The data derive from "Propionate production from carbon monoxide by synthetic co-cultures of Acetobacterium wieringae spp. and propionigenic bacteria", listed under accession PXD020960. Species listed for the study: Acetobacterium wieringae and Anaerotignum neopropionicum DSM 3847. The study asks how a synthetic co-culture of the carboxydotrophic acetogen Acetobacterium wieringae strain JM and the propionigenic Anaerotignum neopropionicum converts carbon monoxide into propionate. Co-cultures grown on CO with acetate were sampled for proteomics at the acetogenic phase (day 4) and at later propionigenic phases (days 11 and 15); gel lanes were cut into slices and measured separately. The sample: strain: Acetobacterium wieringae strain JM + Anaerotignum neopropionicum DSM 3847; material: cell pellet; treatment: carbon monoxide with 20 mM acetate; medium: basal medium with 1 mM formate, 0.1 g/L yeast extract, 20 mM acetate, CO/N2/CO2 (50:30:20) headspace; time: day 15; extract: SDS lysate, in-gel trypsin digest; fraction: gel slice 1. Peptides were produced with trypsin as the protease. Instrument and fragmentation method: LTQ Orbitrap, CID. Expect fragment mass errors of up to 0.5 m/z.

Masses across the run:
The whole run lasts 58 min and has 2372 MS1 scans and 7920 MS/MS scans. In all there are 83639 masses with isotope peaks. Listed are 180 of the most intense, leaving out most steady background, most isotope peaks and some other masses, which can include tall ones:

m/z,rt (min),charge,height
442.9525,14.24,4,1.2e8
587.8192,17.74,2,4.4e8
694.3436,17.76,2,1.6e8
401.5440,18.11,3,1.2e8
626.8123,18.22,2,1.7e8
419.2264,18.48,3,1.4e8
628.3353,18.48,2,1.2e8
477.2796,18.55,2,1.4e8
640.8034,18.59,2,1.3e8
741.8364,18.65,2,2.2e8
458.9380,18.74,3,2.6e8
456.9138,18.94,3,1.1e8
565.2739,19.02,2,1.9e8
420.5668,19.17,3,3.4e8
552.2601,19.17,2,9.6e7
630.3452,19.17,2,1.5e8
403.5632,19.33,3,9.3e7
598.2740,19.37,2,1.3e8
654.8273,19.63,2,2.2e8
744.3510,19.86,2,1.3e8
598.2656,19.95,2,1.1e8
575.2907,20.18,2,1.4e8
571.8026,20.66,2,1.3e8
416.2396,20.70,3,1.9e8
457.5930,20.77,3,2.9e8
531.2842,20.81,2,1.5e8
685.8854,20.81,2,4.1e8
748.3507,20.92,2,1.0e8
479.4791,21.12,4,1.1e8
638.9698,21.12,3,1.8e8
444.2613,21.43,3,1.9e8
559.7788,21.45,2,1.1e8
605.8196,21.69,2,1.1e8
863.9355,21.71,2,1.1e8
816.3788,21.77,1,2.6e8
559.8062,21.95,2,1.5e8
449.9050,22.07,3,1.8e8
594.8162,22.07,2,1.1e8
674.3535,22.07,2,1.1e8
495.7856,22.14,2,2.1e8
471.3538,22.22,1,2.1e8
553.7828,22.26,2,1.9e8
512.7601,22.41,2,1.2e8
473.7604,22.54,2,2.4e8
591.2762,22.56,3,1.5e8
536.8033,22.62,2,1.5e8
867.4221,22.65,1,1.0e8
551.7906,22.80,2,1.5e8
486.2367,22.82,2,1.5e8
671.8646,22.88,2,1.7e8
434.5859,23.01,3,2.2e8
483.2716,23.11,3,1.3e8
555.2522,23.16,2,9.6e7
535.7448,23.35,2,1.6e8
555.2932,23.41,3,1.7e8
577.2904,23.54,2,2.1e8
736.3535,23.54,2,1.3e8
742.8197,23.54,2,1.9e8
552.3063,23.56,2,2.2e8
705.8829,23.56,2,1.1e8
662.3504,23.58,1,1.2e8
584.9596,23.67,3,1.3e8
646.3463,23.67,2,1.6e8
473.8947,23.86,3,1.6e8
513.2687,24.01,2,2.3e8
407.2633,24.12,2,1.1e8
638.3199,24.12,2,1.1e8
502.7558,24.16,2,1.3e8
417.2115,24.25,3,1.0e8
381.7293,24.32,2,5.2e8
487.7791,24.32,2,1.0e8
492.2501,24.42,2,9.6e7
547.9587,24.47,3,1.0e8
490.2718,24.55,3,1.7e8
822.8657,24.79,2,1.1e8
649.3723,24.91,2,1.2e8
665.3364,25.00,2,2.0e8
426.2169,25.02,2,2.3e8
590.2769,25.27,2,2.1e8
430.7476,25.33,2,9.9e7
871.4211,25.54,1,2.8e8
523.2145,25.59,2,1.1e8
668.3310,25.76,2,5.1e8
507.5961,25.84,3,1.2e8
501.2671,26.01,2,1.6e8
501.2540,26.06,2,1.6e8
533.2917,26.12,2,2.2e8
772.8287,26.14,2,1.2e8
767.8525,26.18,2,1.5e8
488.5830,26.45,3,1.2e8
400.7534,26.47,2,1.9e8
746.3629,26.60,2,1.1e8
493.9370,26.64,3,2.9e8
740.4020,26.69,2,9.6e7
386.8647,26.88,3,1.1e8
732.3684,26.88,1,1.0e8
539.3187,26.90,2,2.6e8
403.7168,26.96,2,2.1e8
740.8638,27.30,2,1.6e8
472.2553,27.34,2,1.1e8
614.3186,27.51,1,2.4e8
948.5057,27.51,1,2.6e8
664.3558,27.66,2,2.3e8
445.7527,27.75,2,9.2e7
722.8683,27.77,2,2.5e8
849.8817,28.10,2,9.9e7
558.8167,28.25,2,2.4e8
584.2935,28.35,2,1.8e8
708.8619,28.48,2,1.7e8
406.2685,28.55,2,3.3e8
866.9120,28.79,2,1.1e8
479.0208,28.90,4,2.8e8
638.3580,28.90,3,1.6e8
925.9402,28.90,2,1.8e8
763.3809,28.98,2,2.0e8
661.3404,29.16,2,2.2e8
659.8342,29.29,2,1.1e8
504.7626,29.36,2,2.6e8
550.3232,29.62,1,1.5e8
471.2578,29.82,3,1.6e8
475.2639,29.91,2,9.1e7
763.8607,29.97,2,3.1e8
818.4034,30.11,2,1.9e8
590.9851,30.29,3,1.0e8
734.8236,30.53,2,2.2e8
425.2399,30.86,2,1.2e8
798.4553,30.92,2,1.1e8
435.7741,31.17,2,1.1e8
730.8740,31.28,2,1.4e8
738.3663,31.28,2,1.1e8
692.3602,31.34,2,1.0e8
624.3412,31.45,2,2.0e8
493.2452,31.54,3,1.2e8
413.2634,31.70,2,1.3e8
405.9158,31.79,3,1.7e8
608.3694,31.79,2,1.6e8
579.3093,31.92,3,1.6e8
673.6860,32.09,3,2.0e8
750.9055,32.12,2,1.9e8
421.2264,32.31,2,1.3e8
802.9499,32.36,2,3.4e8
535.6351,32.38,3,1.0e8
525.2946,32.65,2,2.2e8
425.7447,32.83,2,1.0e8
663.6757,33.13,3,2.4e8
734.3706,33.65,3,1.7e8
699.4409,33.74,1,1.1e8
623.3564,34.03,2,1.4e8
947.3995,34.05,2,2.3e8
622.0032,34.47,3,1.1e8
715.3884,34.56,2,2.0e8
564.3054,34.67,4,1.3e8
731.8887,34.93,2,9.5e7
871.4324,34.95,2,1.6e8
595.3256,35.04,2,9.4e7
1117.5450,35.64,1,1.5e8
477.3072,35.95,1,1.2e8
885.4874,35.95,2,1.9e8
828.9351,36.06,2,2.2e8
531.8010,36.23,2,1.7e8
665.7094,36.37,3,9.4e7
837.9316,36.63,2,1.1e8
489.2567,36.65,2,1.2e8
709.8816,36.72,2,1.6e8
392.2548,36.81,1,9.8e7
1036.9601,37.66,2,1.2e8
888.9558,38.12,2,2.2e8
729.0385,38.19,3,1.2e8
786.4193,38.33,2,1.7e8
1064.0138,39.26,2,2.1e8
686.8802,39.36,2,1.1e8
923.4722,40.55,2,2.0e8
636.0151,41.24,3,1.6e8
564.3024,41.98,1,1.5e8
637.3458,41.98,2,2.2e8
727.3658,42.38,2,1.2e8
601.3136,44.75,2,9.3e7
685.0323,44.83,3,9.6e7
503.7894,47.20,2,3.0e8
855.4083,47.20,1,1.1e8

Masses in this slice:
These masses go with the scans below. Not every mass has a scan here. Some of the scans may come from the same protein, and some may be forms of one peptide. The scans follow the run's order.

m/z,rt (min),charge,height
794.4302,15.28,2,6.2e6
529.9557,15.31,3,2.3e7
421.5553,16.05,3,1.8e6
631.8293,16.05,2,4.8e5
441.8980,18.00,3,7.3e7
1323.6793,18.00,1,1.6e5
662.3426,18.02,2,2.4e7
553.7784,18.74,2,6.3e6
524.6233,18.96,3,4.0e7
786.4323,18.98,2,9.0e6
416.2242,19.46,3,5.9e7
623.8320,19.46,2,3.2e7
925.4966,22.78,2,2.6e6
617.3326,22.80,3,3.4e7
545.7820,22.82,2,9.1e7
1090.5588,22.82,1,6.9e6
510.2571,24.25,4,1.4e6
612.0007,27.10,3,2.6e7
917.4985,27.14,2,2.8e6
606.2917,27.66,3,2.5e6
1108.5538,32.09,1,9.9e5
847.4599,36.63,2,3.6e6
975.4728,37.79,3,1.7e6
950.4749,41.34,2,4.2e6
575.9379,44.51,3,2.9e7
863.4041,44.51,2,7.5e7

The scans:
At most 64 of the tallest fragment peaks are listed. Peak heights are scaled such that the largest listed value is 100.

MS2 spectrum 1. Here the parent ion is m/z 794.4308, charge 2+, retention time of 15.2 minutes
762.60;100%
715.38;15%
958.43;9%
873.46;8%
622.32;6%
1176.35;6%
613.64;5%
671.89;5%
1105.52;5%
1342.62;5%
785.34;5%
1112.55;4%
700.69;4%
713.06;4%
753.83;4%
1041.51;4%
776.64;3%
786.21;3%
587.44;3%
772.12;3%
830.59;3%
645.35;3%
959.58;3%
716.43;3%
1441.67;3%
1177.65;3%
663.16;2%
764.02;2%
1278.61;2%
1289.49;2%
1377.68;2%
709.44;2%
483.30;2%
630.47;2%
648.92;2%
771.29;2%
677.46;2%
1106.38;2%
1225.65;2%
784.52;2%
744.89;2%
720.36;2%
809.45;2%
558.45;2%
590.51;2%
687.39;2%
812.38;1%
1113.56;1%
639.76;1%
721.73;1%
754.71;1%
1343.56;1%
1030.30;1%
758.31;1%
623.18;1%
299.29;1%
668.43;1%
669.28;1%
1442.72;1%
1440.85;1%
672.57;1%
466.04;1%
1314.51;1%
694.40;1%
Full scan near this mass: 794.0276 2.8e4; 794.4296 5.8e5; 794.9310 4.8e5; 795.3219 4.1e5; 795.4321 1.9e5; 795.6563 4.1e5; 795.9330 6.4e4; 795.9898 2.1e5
Fragment assignments:
ion	m/z
y_5	587.44
y_6 +K	715.38
y_7 +D	830.59
y_9 +GA	958.43
y_10 +M[+15.9949]	1105.52
y_12 +IA	1289.49
y_12^2+	645.35
y_13^2+ +Q	709.44
b_5	483.30
b_9	873.46
b_13	1342.62
b_14 +V	1441.67
precursor-18^2+	785.34
y_6 13C	716.43
y_9 13C	959.58
y_10 13C	1106.38
b_13 13C	1343.56
b_14 13C	1442.72
Putative IDs: {"VAQIAM[+15.9949]GADKNQVVK": "confident, 99%"}
From: Pyruvate:ferredoxin oxidoreductase (nifJ_3, A0A136WEC6, Anaerotignum neopropionicum)

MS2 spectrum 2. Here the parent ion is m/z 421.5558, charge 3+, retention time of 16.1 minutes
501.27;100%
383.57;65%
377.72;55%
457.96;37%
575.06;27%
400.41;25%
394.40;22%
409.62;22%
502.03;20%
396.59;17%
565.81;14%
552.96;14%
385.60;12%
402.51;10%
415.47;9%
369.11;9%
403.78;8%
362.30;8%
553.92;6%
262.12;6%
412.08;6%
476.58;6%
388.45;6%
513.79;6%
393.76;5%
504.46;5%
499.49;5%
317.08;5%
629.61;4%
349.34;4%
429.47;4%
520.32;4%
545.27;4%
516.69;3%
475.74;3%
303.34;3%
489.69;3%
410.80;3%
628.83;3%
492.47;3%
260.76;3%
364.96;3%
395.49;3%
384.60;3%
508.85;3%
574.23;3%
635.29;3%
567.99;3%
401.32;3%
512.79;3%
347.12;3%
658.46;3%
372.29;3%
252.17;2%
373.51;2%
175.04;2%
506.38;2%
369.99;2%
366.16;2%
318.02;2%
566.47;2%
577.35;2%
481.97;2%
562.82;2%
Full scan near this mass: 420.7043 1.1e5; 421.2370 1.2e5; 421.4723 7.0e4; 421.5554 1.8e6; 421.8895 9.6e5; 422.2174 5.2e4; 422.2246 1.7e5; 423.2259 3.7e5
Fragment assignments:
ion	m/z
y_5	658.46
y_8^2+ +GAQ	457.96
y_9^2+ +S	501.27
y_10^2+ +M[+15.9949]	575.06
y_10^3+	383.57
b_3 +GGM[+15.9949]	262.12
y_10-18^2+	565.81
Putative IDs: {"GGM[+15.9949]SGAQLEIKR": "confident, 99%"}
From: Pyruvate:ferredoxin oxidoreductase (nifJ_3, A0A136WEC6, Anaerotignum neopropionicum)

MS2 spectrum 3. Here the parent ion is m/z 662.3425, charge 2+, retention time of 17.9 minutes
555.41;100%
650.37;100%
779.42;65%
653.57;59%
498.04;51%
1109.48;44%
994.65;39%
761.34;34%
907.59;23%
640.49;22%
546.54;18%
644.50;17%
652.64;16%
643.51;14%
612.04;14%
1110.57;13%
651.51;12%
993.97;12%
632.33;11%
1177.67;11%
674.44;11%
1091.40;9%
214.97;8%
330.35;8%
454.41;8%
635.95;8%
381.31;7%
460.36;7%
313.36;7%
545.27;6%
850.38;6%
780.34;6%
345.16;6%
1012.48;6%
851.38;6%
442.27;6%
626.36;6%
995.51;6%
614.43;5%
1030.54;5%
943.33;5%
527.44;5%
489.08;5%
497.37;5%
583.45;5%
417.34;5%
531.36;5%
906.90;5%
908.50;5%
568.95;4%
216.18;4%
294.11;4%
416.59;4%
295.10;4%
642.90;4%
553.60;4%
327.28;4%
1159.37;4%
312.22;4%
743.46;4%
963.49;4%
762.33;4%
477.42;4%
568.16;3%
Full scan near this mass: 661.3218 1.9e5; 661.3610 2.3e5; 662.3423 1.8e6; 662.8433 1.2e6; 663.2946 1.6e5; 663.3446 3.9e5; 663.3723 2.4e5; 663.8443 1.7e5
Fragment assignments:
ion	m/z
y_2 +FK	294.11
y_3 +S	381.31
y_6 +PTA	650.37
y_7 +E	779.42
y_8 +K	907.59
y_8^2+	454.41
y_9 +S	994.65
y_9^2+	498.04
y_10 +D	1109.48
y_10^2+	555.41
y_11^2+ +L	612.04
b_2 +TL	214.97
b_3 +D	330.35
b_4 +S	417.34
b_5 +K	545.27
b_6 +E	674.44
b_10	1030.54
b_11 +F	1177.67
y_6-18	632.33
y_10-18^2+	546.54
b_3-18	312.22
b_5-18	527.44
b_10-18	1012.48
a_7	743.46
precursor-18^2+	653.57
y_6 13C	651.51
y_7 13C	780.34
y_8 13C	908.50
y_9 13C	995.51
y_10 13C	1110.57
Putative IDs: {"TLDSKEPTASFK": "confident, 99%"}
From: Pyruvate:ferredoxin oxidoreductase (nifJ_3, A0A136WEC6, Anaerotignum neopropionicum)

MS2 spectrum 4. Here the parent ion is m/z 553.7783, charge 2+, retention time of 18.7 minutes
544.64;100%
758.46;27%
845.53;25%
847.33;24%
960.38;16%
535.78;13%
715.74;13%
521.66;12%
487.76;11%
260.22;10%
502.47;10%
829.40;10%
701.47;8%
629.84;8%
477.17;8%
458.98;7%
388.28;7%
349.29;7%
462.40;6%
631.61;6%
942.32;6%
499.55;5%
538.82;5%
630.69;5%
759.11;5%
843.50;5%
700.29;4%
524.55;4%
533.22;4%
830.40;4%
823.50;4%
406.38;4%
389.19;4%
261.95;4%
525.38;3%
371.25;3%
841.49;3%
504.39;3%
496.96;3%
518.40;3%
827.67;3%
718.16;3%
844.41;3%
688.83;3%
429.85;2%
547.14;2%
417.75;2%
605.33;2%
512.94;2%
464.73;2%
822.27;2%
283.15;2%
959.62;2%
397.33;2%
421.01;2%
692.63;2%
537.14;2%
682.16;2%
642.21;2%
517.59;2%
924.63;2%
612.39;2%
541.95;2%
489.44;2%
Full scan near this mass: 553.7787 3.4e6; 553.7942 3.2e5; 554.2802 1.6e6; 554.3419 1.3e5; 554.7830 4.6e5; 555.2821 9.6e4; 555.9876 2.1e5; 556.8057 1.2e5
Fragment assignments:
ion	m/z
y_2 +IK	260.22
y_4 +LE	502.47
y_7 +GAQ	758.46
y_8 +S	845.53
b_4	349.29
b_6 +GA	477.17
b_7 +Q	605.33
b_9 +LE	847.33
b_10 +I	960.38
y_5-18	612.39
y_9-18^2+	487.76
b_8-18	700.29
b_9-18	829.40
precursor-18^2+	544.64
Putative IDs: {"GGM[+15.9949]SGAQLEIK": "confident, 99%"}
From: Pyruvate:ferredoxin oxidoreductase (nifJ_3, A0A136WEC6, Anaerotignum neopropionicum)

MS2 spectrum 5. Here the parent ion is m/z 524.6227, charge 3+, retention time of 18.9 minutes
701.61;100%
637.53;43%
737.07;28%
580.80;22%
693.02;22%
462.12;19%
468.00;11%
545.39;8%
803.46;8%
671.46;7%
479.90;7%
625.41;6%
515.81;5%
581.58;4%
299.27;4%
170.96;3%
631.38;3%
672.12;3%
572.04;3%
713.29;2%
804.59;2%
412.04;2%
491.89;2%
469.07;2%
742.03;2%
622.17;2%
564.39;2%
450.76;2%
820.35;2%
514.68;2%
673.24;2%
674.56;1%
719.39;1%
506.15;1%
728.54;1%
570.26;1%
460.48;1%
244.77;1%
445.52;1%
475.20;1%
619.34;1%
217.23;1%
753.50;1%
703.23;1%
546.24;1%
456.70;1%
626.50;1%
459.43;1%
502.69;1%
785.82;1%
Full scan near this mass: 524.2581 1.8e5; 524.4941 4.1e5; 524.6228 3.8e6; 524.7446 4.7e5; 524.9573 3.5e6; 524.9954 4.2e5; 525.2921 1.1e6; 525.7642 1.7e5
Fragment assignments:
ion	m/z
y_9^2+	479.90
y_10^2+ +M	545.39
y_11^2+ +A	580.80
y_12^2+ +I	637.53
y_13^2+ +Q	701.61
y_13^3+	468.00
y_14^2+ +A	737.07
b_2 +VA	170.96
b_4 +QI	412.04
b_14^2+	713.29
Putative IDs: {"VAQIAMGADKNQVVK": "confident, 99%"}
From: Pyruvate:ferredoxin oxidoreductase (nifJ_3, A0A136WEC6, Anaerotignum neopropionicum)

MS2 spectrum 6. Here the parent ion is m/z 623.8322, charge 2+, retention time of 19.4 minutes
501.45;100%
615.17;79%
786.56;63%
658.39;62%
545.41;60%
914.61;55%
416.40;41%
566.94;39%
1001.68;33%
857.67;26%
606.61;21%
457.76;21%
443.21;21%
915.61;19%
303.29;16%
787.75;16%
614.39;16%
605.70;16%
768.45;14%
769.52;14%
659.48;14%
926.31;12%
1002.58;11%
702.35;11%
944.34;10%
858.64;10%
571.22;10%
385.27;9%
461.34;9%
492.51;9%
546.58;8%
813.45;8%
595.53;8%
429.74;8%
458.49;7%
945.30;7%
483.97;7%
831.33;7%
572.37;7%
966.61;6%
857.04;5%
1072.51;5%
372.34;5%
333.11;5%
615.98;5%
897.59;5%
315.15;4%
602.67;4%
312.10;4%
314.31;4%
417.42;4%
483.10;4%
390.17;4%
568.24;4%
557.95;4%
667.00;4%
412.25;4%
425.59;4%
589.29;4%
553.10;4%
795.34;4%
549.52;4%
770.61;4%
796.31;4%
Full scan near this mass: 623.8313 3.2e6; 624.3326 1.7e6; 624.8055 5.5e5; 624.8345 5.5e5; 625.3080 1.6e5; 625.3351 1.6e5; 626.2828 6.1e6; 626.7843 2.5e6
Relative to scan 2, this peptide measures about 16.00 Da lighter. Shared peaks include that scan's y_5, y_8^2+ and y_9^2+. Moved by the same mass, divided by the ion's charge: scan 2's y_10^2+ to 566.94.
Fragment assignments:
ion	m/z
y_2 +KR	303.29
y_3 +I	416.40
y_4 +E	545.41
y_5 +L	658.39
y_6 +Q	786.56
y_7 +A	857.67
y_8 +G	914.61
y_8^2+	457.76
y_9 +S	1001.68
y_9^2+	501.45
y_10^2+ +M	566.94
y_11^2+ +G	595.53
b_4	333.11
b_5 +G	390.17
b_6 +A	461.34
b_7 +Q	589.29
b_8 +L	702.35
b_9 +E	831.33
b_11 +IK	1072.51
y_6-18	768.45
y_8-17	897.59
y_9-18^2+	492.51
b_4-18	315.15
b_5-18	372.34
b_6-18	443.21
b_7-18	571.22
b_9-18	813.45
precursor-18^2+	615.17
y_3 13C	417.42
y_4 13C	546.58
y_5 13C	659.48
y_6 13C	787.75
y_7 13C	858.64
y_8 13C	915.61
y_9 13C	1002.58
Putative IDs: {"GGMSGAQLEIKR": "confident, 99%"}
From: Pyruvate:ferredoxin oxidoreductase (nifJ_3, A0A136WEC6, Anaerotignum neopropionicum)

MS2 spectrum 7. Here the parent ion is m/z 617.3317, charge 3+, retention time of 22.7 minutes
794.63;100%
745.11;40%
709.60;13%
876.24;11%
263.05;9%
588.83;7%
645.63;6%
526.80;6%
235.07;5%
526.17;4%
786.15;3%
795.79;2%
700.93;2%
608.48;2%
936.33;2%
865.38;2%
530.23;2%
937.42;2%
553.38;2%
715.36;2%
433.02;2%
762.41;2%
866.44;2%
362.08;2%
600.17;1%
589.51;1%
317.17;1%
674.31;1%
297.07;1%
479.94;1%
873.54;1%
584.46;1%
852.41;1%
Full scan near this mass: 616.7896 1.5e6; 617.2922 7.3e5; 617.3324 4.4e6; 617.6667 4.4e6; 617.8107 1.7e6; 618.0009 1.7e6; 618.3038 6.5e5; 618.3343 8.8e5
Fragment assignments:
ion	m/z
y_11^2+	588.83
y_13^2+ +QI	709.60
y_14^2+ +A	745.11
y_15^2+ +V	794.63
y_16^2+ +Y	876.24
b_2 +VY	263.05
b_3 +V	362.08
b_6 +AQI	674.31
a_2	235.07
Putative IDs: {"VYVAQIAM[+15.9949]GADKNQVVK": "confident, 99%"}
From: Pyruvate:ferredoxin oxidoreductase (nifJ_3, A0A136WEC6, Anaerotignum neopropionicum)

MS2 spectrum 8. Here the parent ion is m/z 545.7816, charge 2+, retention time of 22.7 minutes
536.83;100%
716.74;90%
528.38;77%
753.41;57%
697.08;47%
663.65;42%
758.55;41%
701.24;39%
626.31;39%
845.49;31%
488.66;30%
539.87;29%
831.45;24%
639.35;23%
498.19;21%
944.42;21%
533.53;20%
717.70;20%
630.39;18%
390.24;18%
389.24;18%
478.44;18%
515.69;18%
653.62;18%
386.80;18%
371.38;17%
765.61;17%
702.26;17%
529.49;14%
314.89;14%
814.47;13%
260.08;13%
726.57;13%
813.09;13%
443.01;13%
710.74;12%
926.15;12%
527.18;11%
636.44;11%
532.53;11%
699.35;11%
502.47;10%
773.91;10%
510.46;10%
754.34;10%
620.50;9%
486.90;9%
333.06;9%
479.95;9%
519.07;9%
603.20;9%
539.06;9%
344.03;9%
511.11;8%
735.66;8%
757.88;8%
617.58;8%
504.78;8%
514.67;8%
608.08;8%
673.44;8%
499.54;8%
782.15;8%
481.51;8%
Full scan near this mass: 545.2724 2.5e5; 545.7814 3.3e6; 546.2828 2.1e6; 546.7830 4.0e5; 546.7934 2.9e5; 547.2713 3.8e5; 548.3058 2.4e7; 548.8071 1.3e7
Compared with scan 4, the neutral mass is about 15.99 Da lighter. Shared peaks include scan 4's y_2, y_4, y_7 and y_8. Shifted by that mass: that scan's b_4 to 333.06, b_9 to 831.45, b_10 to 944.42.
Fragment assignments:
ion	m/z
y_2 +IK	260.08
y_3 +E	389.24
y_4 +L	502.47
y_5 +Q	630.39
y_6 +A	701.24
y_7 +G	758.55
y_8 +S	845.49
b_4	333.06
b_5 +G	390.24
b_9	831.45
b_10 +I	944.42
precursor-18^2+	536.83
Putative IDs: {"GGMSGAQLEIK": "confident, 99%"}
From: Pyruvate:ferredoxin oxidoreductase (nifJ_3, A0A136WEC6, Anaerotignum neopropionicum)

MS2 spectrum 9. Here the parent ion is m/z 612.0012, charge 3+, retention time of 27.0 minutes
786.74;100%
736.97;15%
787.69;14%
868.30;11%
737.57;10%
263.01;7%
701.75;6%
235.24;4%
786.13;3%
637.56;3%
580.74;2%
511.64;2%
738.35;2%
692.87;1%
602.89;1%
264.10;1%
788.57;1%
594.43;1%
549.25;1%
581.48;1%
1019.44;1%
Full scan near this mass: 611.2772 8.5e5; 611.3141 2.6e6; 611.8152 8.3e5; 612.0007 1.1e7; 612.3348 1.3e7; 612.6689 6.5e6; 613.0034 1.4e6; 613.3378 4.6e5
Against scan 7, this peptide measures about 15.99 Da lighter. The peaks in common include that scan's b_2. Moved by the same mass, divided by the ion's charge: that scan's y_11^2+ to 580.74, y_13^2+ to 701.75, y_15^2+ to 786.74, y_16^2+ to 868.30.
Fragment assignments:
ion	m/z
y_11^2+	580.74
y_12^2+ +I	637.56
y_13^2+ +Q	701.75
y_15^2+ +VA	786.74
y_16^2+ +Y	868.30
b_2 +VY	263.01
b_15-18^2+	786.13
a_2	235.24
Putative IDs: {"VYVAQIAMGADKNQVVK": "probable, 90%"}
From: Pyruvate:ferredoxin oxidoreductase (nifJ_3, A0A136WEC6, Anaerotignum neopropionicum)

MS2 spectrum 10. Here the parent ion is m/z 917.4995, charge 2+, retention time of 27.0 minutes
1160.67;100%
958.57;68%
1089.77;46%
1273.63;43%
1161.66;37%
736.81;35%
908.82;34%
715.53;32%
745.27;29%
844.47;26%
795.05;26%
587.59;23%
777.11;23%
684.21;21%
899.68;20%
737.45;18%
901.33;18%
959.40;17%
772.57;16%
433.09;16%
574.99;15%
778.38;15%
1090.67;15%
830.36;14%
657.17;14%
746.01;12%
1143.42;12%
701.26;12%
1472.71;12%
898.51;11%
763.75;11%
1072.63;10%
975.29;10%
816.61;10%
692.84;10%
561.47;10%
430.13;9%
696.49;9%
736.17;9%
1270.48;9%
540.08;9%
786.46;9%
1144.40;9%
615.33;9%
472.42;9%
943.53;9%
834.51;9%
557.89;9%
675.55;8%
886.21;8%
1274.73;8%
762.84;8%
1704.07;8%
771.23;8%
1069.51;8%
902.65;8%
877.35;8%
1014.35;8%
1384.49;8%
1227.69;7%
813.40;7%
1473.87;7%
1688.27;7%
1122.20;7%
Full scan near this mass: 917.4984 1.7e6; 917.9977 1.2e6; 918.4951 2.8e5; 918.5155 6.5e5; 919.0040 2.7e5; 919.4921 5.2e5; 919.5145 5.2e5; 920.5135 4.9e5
Compared with scan 5, the neutral mass is about 262.14 Da heavier. Shared peaks include that scan's y_14^2+. Moved by the same mass, divided by the ion's charge: scan 5's b_2 to 433.09 (b_4 here), b_14^2+ to 844.47 (b_16^2+ here).
Fragment assignments:
ion	m/z
y_6	715.53
y_7 +D	830.36
y_8 +A	901.33
y_9 +G	958.57
y_10 +M	1089.77
y_11 +A	1160.67
y_12 +I	1273.63
y_14^2+ +AQ	736.81
b_4	433.09
b_5 +Q	561.47
b_7 +IA	745.27
b_15^2+	795.05
b_16^2+ +V	844.47
y_7-17	813.40
y_13-17	1384.49
b_6-17	657.17
y_14 or b_14-17	1472.71
precursor-18^2+	908.82
y_9 13C	959.40
y_10 13C	1090.67
y_11 13C	1161.66
y_12 13C	1274.73
Putative IDs: {"VYVAQIAMGADKNQVVK": "confident, 99%"}
From: Pyruvate:ferredoxin oxidoreductase (nifJ_3, A0A136WEC6, Anaerotignum neopropionicum)

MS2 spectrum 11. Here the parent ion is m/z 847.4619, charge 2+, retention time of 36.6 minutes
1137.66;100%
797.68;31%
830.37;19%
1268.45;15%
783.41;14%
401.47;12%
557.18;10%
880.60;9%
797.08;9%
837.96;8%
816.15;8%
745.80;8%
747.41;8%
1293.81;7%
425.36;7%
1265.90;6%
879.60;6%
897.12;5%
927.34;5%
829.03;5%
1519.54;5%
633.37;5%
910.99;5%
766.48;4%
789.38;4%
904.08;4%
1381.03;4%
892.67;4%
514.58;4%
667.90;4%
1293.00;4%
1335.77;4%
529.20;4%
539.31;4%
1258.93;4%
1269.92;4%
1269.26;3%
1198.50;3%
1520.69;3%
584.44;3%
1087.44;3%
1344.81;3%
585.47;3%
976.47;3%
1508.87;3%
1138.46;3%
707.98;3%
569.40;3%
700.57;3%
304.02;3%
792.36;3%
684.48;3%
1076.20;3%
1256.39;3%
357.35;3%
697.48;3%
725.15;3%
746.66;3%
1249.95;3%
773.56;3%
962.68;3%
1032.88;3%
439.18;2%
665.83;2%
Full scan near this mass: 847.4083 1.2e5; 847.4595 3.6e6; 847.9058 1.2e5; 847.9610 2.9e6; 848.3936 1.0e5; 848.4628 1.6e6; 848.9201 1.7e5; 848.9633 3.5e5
Fragment assignments: none
Putative IDs: no reliable match

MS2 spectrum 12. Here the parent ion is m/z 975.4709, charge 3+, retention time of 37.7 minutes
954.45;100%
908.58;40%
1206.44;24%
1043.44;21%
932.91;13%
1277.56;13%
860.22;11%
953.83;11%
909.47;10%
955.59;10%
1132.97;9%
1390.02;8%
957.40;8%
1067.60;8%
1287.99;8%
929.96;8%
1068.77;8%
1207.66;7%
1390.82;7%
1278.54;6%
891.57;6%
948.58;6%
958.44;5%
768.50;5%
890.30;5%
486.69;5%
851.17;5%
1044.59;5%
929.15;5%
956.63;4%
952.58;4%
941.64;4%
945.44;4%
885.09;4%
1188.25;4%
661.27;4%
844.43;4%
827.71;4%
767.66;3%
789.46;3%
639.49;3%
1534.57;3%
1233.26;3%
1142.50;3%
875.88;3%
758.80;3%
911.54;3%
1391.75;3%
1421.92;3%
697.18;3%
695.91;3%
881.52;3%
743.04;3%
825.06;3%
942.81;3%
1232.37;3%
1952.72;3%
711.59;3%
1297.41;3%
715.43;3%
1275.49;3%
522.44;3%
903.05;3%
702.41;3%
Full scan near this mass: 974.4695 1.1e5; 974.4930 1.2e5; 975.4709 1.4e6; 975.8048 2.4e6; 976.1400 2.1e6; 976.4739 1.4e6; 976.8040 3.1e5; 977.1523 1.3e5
Fragment assignments:
ion	m/z
y_6	715.43
y_8^2+ +PC[+57.0215]	486.69
y_9 +A	1043.44
y_9^2+	522.44
y_10 +Y	1206.44
y_11 +A	1277.56
y_11^2+	639.49
y_12^2+ +I	695.91
y_20^2+	1132.97
y_23^2+ +EAE	1297.41
b_6	661.27
b_7 +K	789.46
b_8 +Y	952.58
b_9 +D	1067.60
b_13^2+	711.59
b_14 +I	1534.57
b_16^2+ +IA	860.22
b_17^2+ +Y	941.64
b_25^2+	1390.02
y_8-18	954.45
b_13-18^2+	702.41
b_17-17^2+ or b_17-18^2+	932.91
b_23^2+ or y_23-18^2+	1287.99
y_8-18 13C	955.59
y_9 13C	1044.59
y_11 13C	1278.54
Putative IDs: {"AM[+15.9949]LEAEKYDGPSLIIAYAPC[+57.0215]INHGM[+15.9949]K": "confident, 99%"}
From: Pyruvate:ferredoxin oxidoreductase (nifJ_3, A0A136WEC6, Anaerotignum neopropionicum)

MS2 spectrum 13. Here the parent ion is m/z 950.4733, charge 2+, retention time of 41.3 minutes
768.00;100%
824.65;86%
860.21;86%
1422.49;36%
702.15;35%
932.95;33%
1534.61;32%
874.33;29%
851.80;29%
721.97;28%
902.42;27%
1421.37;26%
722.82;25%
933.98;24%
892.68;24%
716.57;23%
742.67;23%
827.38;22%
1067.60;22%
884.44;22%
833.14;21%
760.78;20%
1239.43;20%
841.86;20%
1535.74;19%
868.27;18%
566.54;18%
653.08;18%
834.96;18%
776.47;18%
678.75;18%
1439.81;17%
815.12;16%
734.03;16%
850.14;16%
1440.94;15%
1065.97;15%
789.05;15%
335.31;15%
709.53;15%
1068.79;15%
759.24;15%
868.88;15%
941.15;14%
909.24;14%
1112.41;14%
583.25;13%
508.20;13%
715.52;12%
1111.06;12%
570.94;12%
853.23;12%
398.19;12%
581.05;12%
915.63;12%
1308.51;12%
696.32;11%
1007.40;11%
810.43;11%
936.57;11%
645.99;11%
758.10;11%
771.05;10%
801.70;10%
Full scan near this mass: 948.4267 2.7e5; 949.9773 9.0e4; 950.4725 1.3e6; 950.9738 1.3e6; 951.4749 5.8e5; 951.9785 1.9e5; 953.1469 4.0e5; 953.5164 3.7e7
Compared with scan 12, the neutral mass is about 1024.46 Da lighter. Shared peaks include that scan's b_7, b_14 and b_16^2+.
Fragment assignments:
ion	m/z
y_8	833.14
y_11 +KYD	1239.43
b_7	789.05
b_12	1308.51
b_13 +L	1421.37
b_14 +I	1534.61
b_14^2+	768.00
b_15^2+ +I	824.65
b_16^2+ +A	860.21
y_13-17	1422.49
b_7-18	771.05
b_13-18^2+	702.15
precursor-18^2+	941.15
b_14 13C	1535.74
Putative IDs: {"AM[+15.9949]LEAEKYDGPSLIIAY": "confident, 99%"}
From: Pyruvate:ferredoxin oxidoreductase (nifJ_3, A0A136WEC6, Anaerotignum neopropionicum)

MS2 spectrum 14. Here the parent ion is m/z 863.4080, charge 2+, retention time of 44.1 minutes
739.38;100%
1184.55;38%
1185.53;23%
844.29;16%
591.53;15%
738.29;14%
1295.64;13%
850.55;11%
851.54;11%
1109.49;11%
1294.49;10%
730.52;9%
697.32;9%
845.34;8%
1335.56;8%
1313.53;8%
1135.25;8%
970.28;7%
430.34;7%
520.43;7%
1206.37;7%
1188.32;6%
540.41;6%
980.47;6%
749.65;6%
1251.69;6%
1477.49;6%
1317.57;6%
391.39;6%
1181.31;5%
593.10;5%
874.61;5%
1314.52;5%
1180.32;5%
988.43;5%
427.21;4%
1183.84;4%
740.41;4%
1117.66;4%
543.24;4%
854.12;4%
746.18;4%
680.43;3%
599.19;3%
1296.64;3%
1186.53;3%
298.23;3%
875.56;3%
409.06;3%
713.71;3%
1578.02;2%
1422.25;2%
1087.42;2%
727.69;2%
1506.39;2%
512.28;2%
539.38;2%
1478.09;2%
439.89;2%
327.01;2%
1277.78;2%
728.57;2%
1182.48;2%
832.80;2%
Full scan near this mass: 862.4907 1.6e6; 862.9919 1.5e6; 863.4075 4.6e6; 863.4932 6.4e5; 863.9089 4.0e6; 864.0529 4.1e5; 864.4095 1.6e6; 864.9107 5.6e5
Fragment assignments:
ion	m/z
y_6	738.29
y_8 +EL	980.47
y_9 +E	1109.49
y_11 +AA	1251.69
y_13^2+ +PE	739.38
b_7	746.18
b_9 +EL	988.43
b_11 +FA	1206.37
b_12 +E	1335.56
y_13-18^2+	730.52
b_6-18	599.19
b_12-18	1317.57
Putative IDs: {"TFPEAAEELFAESER": "confident, 99%"}
From: Pyruvate:ferredoxin oxidoreductase (nifJ_3, A0A136WEC6, Anaerotignum neopropionicum)

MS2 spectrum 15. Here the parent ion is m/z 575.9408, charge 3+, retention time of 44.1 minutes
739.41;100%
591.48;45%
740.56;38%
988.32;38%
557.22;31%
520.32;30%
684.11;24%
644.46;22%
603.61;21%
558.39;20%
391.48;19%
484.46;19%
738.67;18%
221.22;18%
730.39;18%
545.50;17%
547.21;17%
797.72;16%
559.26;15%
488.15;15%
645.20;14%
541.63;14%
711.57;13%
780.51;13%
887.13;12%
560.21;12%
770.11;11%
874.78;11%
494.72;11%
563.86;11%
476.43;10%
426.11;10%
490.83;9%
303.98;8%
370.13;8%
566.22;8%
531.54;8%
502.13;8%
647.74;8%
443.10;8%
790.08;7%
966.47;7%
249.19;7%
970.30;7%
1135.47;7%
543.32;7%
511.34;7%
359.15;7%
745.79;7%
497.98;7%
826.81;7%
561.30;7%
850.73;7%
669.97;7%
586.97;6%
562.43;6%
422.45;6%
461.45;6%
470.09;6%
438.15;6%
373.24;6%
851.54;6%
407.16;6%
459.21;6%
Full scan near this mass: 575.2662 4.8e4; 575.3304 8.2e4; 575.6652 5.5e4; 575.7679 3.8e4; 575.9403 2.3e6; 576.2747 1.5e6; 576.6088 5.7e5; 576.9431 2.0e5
Fragment assignments:
ion	m/z
y_3 +SER	391.48
y_4 +E	520.32
y_5 +A	591.48
y_6 +F	738.67
y_6^2+	370.13
y_8^2+ +EL	490.83
y_13^2+	739.41
b_2 +TF	249.19
b_9^2+	494.72
a_2	221.22
Putative IDs: {"TFPEAAEELFAESER": "confident, 99%"}
From: Pyruvate:ferredoxin oxidoreductase (nifJ_3, A0A136WEC6, Anaerotignum neopropionicum)

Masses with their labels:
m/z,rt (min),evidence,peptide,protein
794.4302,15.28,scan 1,VAQIAM[+15.9949]GADKNQVVK,Pyruvate:ferredoxin oxidoreductase (A0A136WEC6)
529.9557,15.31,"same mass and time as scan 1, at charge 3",VAQIAM[+15.9949]GADKNQVVK,Pyruvate:ferredoxin oxidoreductase (A0A136WEC6)
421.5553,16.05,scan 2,GGM[+15.9949]SGAQLEIKR,Pyruvate:ferredoxin oxidoreductase (A0A136WEC6)
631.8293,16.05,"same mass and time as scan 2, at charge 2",GGM[+15.9949]SGAQLEIKR,Pyruvate:ferredoxin oxidoreductase (A0A136WEC6)
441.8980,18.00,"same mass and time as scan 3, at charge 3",TLDSKEPTASFK,Pyruvate:ferredoxin oxidoreductase (A0A136WEC6)
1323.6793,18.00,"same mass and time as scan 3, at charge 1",TLDSKEPTASFK,Pyruvate:ferredoxin oxidoreductase (A0A136WEC6)
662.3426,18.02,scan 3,TLDSKEPTASFK,Pyruvate:ferredoxin oxidoreductase (A0A136WEC6)
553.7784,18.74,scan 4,GGM[+15.9949]SGAQLEIK,Pyruvate:ferredoxin oxidoreductase (A0A136WEC6)
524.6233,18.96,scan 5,VAQIAMGADKNQVVK,Pyruvate:ferredoxin oxidoreductase (A0A136WEC6)
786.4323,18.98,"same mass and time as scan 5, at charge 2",VAQIAMGADKNQVVK,Pyruvate:ferredoxin oxidoreductase (A0A136WEC6)
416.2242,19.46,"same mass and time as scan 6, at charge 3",GGMSGAQLEIKR,Pyruvate:ferredoxin oxidoreductase (A0A136WEC6)
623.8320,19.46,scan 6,GGMSGAQLEIKR,Pyruvate:ferredoxin oxidoreductase (A0A136WEC6)
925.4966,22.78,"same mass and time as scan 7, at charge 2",VYVAQIAM[+15.9949]GADKNQVVK,Pyruvate:ferredoxin oxidoreductase (A0A136WEC6)
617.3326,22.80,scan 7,VYVAQIAM[+15.9949]GADKNQVVK,Pyruvate:ferredoxin oxidoreductase (A0A136WEC6)
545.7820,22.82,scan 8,GGMSGAQLEIK,Pyruvate:ferredoxin oxidoreductase (A0A136WEC6)
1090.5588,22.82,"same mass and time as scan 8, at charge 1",GGMSGAQLEIK,Pyruvate:ferredoxin oxidoreductase (A0A136WEC6)
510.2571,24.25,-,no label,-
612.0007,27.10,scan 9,VYVAQIAMGADKNQVVK,Pyruvate:ferredoxin oxidoreductase (A0A136WEC6)
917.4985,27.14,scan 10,VYVAQIAMGADKNQVVK,Pyruvate:ferredoxin oxidoreductase (A0A136WEC6)
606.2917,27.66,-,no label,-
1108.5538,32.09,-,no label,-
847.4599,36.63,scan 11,no label,-
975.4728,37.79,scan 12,AM[+15.9949]LEAEKYDGPSLIIAYAPC[+57.0215]INHGM[+15.9949]K,Pyruvate:ferredoxin oxidoreductase (A0A136WEC6)
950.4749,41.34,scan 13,AM[+15.9949]LEAEKYDGPSLIIAY,Pyruvate:ferredoxin oxidoreductase (A0A136WEC6)
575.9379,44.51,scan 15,TFPEAAEELFAESER,Pyruvate:ferredoxin oxidoreductase (A0A136WEC6)
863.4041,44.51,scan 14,TFPEAAEELFAESER,Pyruvate:ferredoxin oxidoreductase (A0A136WEC6)

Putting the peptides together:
- Scans 1, 2, 3, 4, 5, 6, 7, 8, 9, 10, 12, 13, 14 and 15: 8 peptides of Pyruvate:ferredoxin oxidoreductase (nifJ_3, A0A136WEC6, Anaerotignum neopropionicum). These scans cover residues 1041-1095, 1120-1131 and 1146-1160 of its 1175 residues.